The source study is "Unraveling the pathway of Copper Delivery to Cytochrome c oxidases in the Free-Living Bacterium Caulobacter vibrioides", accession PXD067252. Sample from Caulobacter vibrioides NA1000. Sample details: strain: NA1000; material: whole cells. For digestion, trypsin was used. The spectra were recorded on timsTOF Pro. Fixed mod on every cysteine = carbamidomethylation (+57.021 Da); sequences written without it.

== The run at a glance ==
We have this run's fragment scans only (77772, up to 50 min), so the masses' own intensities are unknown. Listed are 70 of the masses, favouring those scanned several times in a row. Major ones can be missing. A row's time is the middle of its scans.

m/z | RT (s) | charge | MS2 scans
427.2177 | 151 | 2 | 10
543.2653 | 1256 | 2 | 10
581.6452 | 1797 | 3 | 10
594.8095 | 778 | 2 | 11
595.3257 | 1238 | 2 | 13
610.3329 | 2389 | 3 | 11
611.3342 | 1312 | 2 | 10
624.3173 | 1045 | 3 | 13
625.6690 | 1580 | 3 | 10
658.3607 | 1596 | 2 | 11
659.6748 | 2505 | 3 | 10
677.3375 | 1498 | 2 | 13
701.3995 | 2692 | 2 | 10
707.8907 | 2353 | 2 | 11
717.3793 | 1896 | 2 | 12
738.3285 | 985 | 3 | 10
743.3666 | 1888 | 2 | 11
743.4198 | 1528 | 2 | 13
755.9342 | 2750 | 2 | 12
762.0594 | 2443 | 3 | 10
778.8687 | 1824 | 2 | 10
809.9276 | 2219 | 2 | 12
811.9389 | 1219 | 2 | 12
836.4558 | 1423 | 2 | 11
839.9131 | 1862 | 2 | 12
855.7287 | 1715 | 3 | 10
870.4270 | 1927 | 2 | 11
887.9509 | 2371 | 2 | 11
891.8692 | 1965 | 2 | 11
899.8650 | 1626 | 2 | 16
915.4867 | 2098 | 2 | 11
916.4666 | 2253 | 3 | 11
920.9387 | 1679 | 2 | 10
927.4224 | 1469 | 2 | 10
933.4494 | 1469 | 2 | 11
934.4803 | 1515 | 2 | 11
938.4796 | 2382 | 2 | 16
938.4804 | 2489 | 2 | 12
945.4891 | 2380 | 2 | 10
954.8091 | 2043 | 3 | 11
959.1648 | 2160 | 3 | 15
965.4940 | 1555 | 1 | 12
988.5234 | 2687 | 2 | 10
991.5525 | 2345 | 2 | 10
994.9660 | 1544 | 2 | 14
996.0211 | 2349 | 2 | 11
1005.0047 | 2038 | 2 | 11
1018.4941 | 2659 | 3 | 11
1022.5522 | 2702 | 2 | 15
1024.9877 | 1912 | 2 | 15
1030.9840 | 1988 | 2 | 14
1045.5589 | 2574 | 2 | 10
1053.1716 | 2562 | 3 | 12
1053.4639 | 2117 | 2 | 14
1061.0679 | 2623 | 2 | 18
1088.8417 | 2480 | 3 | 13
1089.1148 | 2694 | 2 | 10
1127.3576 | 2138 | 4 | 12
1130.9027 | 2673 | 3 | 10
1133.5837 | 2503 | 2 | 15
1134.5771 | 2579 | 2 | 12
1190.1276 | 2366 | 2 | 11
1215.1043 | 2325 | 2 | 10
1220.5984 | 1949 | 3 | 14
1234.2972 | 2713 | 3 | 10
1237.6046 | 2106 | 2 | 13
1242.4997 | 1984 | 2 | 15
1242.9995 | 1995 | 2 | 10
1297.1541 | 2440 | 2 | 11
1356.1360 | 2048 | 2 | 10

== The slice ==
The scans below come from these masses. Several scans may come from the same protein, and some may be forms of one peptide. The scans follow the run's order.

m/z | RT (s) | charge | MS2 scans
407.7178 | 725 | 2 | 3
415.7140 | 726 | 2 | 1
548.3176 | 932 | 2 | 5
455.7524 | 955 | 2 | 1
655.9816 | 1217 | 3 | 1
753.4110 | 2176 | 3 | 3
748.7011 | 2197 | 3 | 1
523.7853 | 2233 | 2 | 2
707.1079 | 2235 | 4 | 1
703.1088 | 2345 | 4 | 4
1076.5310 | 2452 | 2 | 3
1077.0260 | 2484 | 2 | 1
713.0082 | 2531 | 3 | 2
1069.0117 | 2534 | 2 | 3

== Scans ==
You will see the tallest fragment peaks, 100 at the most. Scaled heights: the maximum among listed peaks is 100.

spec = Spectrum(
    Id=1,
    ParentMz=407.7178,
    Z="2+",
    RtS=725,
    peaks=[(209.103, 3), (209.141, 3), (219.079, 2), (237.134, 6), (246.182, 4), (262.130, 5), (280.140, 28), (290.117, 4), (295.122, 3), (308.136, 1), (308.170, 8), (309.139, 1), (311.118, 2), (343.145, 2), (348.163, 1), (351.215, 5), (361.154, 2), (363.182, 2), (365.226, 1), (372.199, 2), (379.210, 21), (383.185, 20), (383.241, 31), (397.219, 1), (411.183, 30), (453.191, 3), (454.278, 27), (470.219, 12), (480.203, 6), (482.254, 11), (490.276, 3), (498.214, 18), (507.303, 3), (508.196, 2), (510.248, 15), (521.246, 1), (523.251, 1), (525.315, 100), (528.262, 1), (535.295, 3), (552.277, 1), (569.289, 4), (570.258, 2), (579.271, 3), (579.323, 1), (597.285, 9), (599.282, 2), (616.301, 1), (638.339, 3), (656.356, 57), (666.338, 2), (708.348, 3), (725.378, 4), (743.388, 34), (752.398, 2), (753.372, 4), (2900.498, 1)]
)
Plausible peptides:
  ASMAAHVK, probability 99%
What each peak is: 246.182 is y2; 383.241 is y3; 454.278 is y4; 525.315 is y5; 656.356 is y6; 743.388 is y7; 372.199 is y7²⁺; 290.117 is b3; 361.154 is b4; 725.378 is y7-H2O; 343.145 is b4-H2O; 209.103 is int AH; 209.141 is int HV-CO; 219.079 is int SM; 237.134 is int HV; 280.140 is int AAH; 308.170 is int AHV; 379.210 is int AAHV; 411.183 is int MAAH

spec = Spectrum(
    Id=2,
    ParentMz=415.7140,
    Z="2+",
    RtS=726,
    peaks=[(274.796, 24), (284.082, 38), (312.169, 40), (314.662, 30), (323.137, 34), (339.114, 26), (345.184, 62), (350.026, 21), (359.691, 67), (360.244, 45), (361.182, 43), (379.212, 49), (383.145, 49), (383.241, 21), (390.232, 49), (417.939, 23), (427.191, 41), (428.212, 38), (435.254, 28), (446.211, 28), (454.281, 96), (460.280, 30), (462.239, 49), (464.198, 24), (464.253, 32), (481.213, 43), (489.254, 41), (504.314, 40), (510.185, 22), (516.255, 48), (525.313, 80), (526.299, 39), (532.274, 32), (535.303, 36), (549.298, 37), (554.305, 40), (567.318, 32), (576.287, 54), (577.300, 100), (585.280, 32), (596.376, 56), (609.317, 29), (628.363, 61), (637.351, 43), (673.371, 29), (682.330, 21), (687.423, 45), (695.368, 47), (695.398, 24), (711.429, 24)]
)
Against scan 1, this peptide measures about 15.99 Da heavier. The peaks in common include scan 1's y3, y4 and y5.
Plausible peptides:
  ASM(+15.99)AAHVK, probability 90%
What each peak is: 383.241 is y3; 454.281 is y4; 525.313 is y5

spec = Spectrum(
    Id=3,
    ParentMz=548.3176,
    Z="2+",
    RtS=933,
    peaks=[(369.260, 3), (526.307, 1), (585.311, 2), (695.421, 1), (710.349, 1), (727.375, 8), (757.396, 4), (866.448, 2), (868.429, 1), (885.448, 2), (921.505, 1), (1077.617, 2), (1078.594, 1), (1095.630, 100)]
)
Plausible peptides:
  VIRPATGPER, probability 90%
What each peak is: 727.375 is y7; 369.260 is b3; 695.421 is b7; 921.505 is b9; 710.349 is y7-NH3; 866.448 is y8-NH3; 1095.630 is p

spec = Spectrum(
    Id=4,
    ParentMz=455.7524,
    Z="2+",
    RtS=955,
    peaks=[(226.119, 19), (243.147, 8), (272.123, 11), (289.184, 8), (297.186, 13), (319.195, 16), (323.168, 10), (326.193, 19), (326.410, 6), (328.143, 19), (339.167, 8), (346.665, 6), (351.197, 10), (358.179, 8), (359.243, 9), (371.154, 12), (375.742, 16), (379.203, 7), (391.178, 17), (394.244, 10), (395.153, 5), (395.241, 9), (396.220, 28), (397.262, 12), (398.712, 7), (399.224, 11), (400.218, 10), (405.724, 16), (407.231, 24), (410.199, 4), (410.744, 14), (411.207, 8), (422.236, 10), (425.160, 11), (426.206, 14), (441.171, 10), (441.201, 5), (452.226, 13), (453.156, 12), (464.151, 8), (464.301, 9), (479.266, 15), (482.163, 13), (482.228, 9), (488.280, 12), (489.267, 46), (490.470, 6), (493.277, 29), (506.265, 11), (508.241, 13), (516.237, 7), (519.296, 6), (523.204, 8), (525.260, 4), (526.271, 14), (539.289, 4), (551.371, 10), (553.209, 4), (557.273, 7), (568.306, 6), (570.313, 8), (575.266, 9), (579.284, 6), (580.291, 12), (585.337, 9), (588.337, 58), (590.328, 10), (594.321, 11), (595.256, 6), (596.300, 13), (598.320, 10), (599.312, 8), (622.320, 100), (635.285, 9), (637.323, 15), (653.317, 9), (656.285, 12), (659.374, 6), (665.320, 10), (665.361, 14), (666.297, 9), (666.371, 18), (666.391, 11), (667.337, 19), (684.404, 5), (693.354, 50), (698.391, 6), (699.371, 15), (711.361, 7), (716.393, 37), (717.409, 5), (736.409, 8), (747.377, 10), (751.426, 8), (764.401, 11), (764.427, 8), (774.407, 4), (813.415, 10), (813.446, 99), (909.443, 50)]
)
Plausible peptides:
  PPQVAEAAK, probability 99%
What each peak is: 289.184 is y3; 489.267 is y5; 588.337 is y6; 716.393 is y7; 813.446 is y8; 407.231 is y8²⁺; 323.168 is b3; 422.236 is b4; 493.277 is b5; 622.320 is b6; 693.354 is b7; 764.401 is b8; 400.218 is y4-H2O; 698.391 is y7-H2O; 699.371 is y7-NH3; 398.712 is y8-NH3²⁺; 747.377 is b8-NH3; 394.244 is a4; 594.321 is a6; 665.361 is a7; 272.123 is int AEA; 596.300 is int PQVAEA

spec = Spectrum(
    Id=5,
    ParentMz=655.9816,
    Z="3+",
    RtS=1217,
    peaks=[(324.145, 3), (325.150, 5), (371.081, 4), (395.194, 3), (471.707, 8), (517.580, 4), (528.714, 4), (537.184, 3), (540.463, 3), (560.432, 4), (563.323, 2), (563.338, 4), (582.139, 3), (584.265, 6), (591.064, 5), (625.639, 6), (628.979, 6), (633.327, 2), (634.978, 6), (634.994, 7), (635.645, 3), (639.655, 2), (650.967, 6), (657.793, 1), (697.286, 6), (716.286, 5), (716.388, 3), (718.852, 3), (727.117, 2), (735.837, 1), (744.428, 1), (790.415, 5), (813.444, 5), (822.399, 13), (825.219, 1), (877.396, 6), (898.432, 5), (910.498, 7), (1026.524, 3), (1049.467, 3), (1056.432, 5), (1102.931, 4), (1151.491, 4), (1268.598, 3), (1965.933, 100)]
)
Plausible peptides:
  WHAM(+15.99)RDQDPPQVAEAAK, probability 90%
What each peak is: 716.388 is y7; 813.444 is y8; 910.498 is y9; 1268.598 is y12; 324.145 is b2; 1056.432 is b8; 528.714 is b8²⁺

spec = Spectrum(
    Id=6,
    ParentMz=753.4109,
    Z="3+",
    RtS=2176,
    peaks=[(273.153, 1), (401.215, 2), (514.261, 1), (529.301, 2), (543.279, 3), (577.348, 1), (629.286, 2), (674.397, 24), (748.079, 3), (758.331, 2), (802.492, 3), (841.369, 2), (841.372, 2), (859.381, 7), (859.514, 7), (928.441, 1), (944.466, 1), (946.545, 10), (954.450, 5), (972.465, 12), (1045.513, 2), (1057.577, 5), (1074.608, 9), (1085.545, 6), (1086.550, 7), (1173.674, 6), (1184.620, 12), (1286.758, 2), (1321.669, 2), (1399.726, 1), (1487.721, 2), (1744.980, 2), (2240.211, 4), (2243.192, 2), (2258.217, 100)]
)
Plausible peptides:
  RLEDDETLLVQSGKPVGVFR, probability 99%
What each peak is: 577.348 is y5; 674.397 is y6; 802.492 is y7; 859.514 is y8; 946.545 is y9; 1074.608 is y10; 1173.674 is y11; 1286.758 is y12; 1744.980 is y16; 514.261 is b4; 629.286 is b5; 758.331 is b6; 859.381 is b7; 972.465 is b8; 1085.545 is b9; 543.279 is b9²⁺; 1184.620 is b10; 1057.577 is y10-NH3; 529.301 is y10-NH3²⁺; 841.369 is b7-H2O; 954.450 is b8-H2O; 944.466 is a8; 2258.217 is p; 273.153 is int SGK; 401.215 is int QSGK; 1086.550 is b9 isotope

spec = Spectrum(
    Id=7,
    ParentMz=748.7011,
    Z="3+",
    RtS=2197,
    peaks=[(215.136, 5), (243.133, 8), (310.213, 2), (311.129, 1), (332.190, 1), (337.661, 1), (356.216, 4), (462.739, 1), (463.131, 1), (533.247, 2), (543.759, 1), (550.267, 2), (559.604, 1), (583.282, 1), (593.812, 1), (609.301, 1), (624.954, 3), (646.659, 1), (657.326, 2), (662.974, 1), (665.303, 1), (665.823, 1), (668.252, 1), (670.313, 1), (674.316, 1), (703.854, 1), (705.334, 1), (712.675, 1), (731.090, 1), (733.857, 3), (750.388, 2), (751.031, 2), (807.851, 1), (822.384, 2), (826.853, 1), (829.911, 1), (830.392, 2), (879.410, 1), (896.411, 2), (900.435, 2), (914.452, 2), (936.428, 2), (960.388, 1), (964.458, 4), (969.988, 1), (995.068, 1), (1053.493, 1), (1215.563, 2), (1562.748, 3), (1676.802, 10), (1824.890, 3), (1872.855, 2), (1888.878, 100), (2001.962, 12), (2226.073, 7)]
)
Plausible peptides:
  ELIPDNPHLHNWLDM(+15.99)AGQK, probability 99%
What each peak is: 332.190 is y3; 550.267 is y5; 665.303 is y6; 964.458 is y8; 1215.563 is y10; 1562.748 is y13; 1676.802 is y14; 896.411 is y15²⁺; 1888.878 is y16; 2001.962 is y17; 243.133 is b2; 356.216 is b3; 733.857 is b12²⁺; 533.247 is y5-NH3; 829.911 is y14-H2O²⁺; 830.392 is y14-NH3²⁺; 1824.890 is y16-CH4SO; 936.428 is y16-NH3²⁺; 215.136 is a2

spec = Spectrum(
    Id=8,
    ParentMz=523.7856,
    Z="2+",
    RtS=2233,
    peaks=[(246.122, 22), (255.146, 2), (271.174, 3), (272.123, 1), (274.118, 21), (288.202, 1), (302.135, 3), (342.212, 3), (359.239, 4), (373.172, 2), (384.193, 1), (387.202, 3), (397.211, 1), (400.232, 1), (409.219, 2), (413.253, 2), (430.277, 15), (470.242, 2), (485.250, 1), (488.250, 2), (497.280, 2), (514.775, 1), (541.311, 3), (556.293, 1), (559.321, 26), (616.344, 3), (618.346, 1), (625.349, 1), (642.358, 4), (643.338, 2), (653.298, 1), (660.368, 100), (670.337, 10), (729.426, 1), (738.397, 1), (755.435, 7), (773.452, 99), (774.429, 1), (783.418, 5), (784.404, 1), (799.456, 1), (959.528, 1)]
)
Plausible peptides:
  SWLTEAALR, probability 99%
What each peak is: 288.202 is y2; 359.239 is y3; 430.277 is y4; 559.321 is y5; 660.368 is y6; 773.452 is y7; 959.528 is y8; 274.118 is b2; 387.202 is b3; 488.250 is b4; 271.174 is y2-NH3; 342.212 is y3-NH3; 413.253 is y4-NH3; 541.311 is y5-H2O; 642.358 is y6-H2O; 643.338 is y6-NH3; 755.435 is y7-H2O; 470.242 is b4-H2O; 246.122 is a2; 514.775 is p-H2O²⁺; 272.123 is int EAA; 302.135 is int TEA; 373.172 is int TEAA

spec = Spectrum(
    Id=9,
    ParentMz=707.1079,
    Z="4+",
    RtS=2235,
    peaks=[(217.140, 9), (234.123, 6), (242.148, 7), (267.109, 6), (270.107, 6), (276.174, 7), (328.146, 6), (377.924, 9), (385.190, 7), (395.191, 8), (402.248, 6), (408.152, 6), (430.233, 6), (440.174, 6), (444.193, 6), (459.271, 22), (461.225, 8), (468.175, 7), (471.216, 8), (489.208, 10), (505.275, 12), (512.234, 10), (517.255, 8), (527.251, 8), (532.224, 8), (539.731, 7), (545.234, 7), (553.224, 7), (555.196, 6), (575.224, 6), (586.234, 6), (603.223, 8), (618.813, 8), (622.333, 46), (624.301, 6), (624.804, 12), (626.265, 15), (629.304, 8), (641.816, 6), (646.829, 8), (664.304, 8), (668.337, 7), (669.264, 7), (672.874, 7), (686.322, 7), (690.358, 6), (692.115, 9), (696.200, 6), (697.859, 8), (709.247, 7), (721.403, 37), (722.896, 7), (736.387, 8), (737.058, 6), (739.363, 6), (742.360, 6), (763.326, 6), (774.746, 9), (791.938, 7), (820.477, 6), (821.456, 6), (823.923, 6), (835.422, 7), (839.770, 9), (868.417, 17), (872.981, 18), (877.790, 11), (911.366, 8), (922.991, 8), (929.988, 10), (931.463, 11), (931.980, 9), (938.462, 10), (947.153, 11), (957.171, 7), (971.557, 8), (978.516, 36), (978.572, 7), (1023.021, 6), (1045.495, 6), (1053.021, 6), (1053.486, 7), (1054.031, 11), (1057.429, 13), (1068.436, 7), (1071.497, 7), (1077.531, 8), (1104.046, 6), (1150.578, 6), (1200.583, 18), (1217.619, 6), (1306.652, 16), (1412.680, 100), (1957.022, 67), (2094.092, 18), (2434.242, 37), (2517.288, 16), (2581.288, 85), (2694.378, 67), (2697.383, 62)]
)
Plausible peptides:
  MLM(+15.99)NNLHPDVAERPEELVVYGGIGR, probability 65%
  M(+15.99)LMNNLHPDVAERPEELVVYGGIGR, probability 25%
These differ only in where the modification sits.
What each peak is under the best match: 402.248 is y4; 459.271 is y5; 622.333 is y6; 721.403 is y7; 820.477 is y8; 722.896 is y13²⁺; 929.988 is y17²⁺; 978.516 is y18²⁺; 2434.242 is y22; 1217.619 is y22²⁺; 2581.288 is y23; 2694.378 is y24; 1053.021 is b18²⁺; 2517.288 is y23-CH4SO; 603.223 is b5-NH3; 217.140 is a2; 512.234 is int PDVAE; 668.337 is int PDVAER

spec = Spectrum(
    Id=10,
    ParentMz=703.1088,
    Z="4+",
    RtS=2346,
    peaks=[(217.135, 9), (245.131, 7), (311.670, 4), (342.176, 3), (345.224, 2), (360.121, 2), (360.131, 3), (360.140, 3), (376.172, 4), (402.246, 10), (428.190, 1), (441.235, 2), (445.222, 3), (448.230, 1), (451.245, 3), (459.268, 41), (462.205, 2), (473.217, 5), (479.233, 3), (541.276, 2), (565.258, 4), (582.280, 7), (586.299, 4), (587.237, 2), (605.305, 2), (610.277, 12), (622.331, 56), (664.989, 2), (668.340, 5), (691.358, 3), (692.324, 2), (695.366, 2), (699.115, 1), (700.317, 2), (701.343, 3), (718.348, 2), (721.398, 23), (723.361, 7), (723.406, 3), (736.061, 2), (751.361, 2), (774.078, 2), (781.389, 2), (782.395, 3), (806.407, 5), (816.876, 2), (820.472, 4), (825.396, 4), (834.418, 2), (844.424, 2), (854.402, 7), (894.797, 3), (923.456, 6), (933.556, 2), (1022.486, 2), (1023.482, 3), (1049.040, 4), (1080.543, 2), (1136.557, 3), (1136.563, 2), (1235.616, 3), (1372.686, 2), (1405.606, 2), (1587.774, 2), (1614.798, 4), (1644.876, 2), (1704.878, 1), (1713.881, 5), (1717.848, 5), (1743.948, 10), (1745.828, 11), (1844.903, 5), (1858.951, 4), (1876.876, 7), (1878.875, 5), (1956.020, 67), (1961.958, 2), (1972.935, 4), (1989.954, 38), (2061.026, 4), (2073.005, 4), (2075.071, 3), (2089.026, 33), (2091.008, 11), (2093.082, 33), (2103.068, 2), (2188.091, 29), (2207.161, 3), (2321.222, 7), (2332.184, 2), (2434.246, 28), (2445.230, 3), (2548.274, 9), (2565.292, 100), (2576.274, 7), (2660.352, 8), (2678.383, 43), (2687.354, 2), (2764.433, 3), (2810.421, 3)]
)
Plausible peptides:
  MLMNNLHPDVAERPEELVVYGGIGR, probability 99%
What each peak is: 345.224 is y3; 402.246 is y4; 459.268 is y5; 622.331 is y6; 311.670 is y6²⁺; 721.398 is y7; 820.472 is y8; 933.556 is y9; 1644.876 is y15; 1743.948 is y16; 1858.951 is y17; 1956.020 is y18; 2093.082 is y19; 736.061 is y20³⁺; 774.078 is y21³⁺; 2434.246 is y22; 2565.292 is y23; 2678.383 is y24; 245.131 is b2; 376.172 is b3; 854.402 is b7; 1876.876 is b16; 1989.954 is b17; 2089.026 is b18; 2188.091 is b19; 605.305 is y6-NH3; 2075.071 is y19-H2O; 2548.274 is y23-NH3; 2660.352 is y24-H2O; 587.237 is b5-NH3; 700.317 is b6-NH3; 610.277 is b11-NH3²⁺; 1972.935 is b17-NH3; 217.135 is a2; 1961.958 is a17; 2061.026 is a18; 342.176 is int NNL; 473.217 is int LMNN; 479.233 is int NNLH; 668.340 is int PDVAER

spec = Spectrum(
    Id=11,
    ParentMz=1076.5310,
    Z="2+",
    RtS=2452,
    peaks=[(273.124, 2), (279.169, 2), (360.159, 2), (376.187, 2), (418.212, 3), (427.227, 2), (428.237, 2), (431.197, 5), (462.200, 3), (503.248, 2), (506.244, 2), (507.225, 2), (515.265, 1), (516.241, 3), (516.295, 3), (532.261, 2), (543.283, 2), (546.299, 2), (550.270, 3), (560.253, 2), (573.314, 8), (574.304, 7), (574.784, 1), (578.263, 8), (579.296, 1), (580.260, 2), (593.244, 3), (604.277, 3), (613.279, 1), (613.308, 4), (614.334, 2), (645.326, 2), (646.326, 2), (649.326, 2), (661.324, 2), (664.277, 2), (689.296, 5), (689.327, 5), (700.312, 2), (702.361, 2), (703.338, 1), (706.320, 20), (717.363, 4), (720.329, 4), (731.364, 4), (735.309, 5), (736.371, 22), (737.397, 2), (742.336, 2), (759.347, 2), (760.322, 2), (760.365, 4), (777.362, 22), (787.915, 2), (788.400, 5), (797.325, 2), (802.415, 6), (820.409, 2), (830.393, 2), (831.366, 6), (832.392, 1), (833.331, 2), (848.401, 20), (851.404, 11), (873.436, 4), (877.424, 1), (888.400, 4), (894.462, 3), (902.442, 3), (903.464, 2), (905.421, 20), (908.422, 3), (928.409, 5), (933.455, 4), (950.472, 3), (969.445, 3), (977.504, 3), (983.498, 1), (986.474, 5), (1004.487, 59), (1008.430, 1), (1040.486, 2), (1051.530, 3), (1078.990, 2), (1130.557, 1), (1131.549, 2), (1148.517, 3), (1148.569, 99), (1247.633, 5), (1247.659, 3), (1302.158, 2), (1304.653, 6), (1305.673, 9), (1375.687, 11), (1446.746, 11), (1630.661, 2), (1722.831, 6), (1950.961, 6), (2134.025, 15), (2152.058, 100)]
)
Plausible peptides:
  AMLDFQAAGVPTVDYGNNIR, probability 99%
What each peak is: 516.295 is y4; 573.314 is y5; 736.371 is y6; 851.404 is y7; 950.472 is y8; 1051.530 is y9; 1148.569 is y10; 574.784 is y10²⁺; 1247.633 is y11; 1304.653 is y12; 1375.687 is y13; 1446.746 is y14; 787.915 is y15²⁺; 431.197 is b4; 578.263 is b5; 706.320 is b6; 777.362 is b7; 848.401 is b8; 905.421 is b9; 1004.487 is b10; 933.455 is y8-NH3; 1130.557 is y10-H2O; 1131.549 is y10-NH3; 560.253 is b5-H2O; 689.296 is b6-NH3; 759.347 is b7-H2O; 760.322 is b7-NH3; 830.393 is b8-H2O; 831.366 is b8-NH3; 888.400 is b9-NH3; 986.474 is b10-H2O; 550.270 is a5; 820.409 is a8; 877.424 is a9; 2152.058 is p; 360.159 is int MLD; 376.187 is int LDF; 418.212 is int FQAA; 462.200 is int DFQA; 507.225 is int MLDF

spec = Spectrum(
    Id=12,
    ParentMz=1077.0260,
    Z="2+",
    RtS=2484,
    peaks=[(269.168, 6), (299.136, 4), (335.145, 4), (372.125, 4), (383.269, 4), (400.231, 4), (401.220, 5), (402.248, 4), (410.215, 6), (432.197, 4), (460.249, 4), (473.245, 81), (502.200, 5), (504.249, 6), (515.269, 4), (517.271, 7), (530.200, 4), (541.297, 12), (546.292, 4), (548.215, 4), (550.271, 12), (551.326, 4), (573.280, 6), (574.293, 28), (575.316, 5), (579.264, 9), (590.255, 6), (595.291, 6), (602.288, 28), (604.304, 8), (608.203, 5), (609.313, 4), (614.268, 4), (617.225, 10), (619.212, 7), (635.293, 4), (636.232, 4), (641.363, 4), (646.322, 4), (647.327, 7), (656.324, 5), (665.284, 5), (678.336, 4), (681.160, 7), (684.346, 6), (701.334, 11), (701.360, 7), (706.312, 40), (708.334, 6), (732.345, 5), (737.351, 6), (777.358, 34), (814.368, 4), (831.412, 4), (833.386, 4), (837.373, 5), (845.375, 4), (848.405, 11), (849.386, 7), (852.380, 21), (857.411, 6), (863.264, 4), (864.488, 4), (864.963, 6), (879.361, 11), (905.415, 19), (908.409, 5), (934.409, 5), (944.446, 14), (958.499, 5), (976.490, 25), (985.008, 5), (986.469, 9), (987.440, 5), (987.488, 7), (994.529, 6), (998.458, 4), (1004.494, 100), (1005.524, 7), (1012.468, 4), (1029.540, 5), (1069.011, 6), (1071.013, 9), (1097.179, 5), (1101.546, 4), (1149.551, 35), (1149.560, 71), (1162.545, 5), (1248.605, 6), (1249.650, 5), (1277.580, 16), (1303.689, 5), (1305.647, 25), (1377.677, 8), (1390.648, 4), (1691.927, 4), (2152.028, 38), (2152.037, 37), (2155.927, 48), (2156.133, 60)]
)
Against scan 11, the neutral mass is about 0.99 Da heavier. Recurring here: scan 11's b6, b7, b8, b9 and b10. Shifted by that mass: that scan's y5 to 574.293, y6 to 737.351, y7 to 852.380, y10 to 1149.551, y11 to 1248.605.
Plausible peptides:
  AMLDFQAAGVPTVDYGN(+0.98)NIR, probability 90%
What each peak is: 402.248 is y3; 517.271 is y4; 574.293 is y5; 737.351 is y6; 852.380 is y7; 1149.551 is y10; 1248.605 is y11; 1305.647 is y12; 706.312 is b6; 777.358 is b7; 848.405 is b8; 905.415 is b9; 1004.494 is b10; 1101.546 is b11; 934.409 is y8-NH3; 986.469 is b10-H2O; 976.490 is a10

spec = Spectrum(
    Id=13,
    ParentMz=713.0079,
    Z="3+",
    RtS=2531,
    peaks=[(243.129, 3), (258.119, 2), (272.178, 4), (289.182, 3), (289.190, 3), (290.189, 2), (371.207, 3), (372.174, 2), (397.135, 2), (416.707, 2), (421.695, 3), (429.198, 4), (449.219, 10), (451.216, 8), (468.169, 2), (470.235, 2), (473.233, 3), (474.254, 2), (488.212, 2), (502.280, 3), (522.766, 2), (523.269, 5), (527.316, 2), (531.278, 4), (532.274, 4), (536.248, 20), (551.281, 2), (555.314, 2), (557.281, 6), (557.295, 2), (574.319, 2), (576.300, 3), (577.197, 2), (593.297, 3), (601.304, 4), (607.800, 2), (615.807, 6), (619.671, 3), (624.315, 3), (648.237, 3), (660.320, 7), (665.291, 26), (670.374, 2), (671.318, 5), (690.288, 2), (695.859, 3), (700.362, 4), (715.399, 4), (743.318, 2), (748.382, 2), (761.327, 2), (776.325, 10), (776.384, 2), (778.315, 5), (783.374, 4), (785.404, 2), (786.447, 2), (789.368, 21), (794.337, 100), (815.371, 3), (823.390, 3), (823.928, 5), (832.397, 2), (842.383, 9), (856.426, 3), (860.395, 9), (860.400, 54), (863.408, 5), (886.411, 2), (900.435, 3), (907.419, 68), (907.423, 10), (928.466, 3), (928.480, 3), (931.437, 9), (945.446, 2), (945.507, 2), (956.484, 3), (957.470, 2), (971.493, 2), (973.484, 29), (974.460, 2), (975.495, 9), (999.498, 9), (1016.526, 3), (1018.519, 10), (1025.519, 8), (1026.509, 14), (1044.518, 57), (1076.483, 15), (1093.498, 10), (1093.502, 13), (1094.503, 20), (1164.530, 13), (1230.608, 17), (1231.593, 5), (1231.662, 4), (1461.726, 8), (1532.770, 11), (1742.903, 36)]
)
Plausible peptides:
  STDKVEEALAWIEESCAAK, probability 99%
What each peak is: 289.190 is y3; 449.219 is y4; 536.248 is y5; 665.291 is y6; 794.337 is y7; 907.419 is y8; 1093.498 is y9; 1164.530 is y10; 531.278 is b5; 660.320 is b6; 789.368 is b7; 860.400 is b8; 973.484 is b9; 1044.518 is b10; 522.766 is b10²⁺; 1230.608 is b11; 615.807 is b11²⁺; 776.325 is y7-H2O; 1076.483 is y9-NH3; 842.383 is b8-H2O; 421.695 is b8-H2O²⁺; 1026.509 is b10-H2O; 1016.526 is a10; 371.207 is int LAW; 372.174 is int IEE; 429.198 is int VEEA

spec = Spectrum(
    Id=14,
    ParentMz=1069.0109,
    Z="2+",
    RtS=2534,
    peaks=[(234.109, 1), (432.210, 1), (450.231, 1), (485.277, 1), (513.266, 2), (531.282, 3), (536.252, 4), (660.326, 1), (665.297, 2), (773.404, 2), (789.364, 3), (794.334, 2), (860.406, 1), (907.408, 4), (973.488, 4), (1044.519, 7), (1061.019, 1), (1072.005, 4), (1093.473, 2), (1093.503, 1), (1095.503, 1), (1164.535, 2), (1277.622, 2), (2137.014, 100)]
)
The same neutral mass as scan 13, at another charge and at about the same time. The peaks in common include scan 13's b9, b10, y5, y6, y7, y8, y9 and y10.
Plausible peptides:
  STDKVEEALAWIEESCAAK, probability 99%
What each peak is: 536.252 is y5; 665.297 is y6; 794.334 is y7; 907.408 is y8; 1093.503 is y9; 1164.535 is y10; 1277.622 is y11; 432.210 is b4; 531.282 is b5; 660.326 is b6; 789.364 is b7; 860.406 is b8; 973.488 is b9; 1044.519 is b10; 513.266 is b5-H2O; 2137.014 is p

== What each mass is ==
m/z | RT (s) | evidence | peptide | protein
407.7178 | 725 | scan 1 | ASMAAHVK | hutU
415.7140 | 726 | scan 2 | ASM(+15.99)AAHVK | hutU
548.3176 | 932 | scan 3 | VIRPATGPER | hutU
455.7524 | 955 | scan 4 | PPQVAEAAK | hutU
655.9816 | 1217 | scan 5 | WHAM(+15.99)RDQDPPQVAEAAK | hutU
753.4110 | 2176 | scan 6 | RLEDDETLLVQSGKPVGVFR | hutU
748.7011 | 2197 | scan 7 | ELIPDNPHLHNWLDM(+15.99)AGQK | hutU
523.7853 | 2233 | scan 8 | SWLTEAALR | hutU
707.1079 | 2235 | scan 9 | MLM(+15.99)NNLHPDVAERPEELVVYGGIGR (site uncertain) | hutU
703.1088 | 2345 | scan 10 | MLMNNLHPDVAERPEELVVYGGIGR | hutU
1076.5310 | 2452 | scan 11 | AMLDFQAAGVPTVDYGNNIR | hutU
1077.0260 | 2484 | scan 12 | AMLDFQAAGVPTVDYGN(+0.98)NIR | hutU
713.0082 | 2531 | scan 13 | STDKVEEALAWIEESCAAK | hutU
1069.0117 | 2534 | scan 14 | STDKVEEALAWIEESCAAK | hutU

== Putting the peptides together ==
- Scans 1, 2, 3, 4, 5, 6, 7, 8, 9, 10, 11, 12, 13 and 14: 10 peptides of Urocanate hydratase (hutU, B8H2R9). These scans cover residues 9-18, 22-55, 72-91, 213-231, 282-326 and 380-398 of its 554 residues.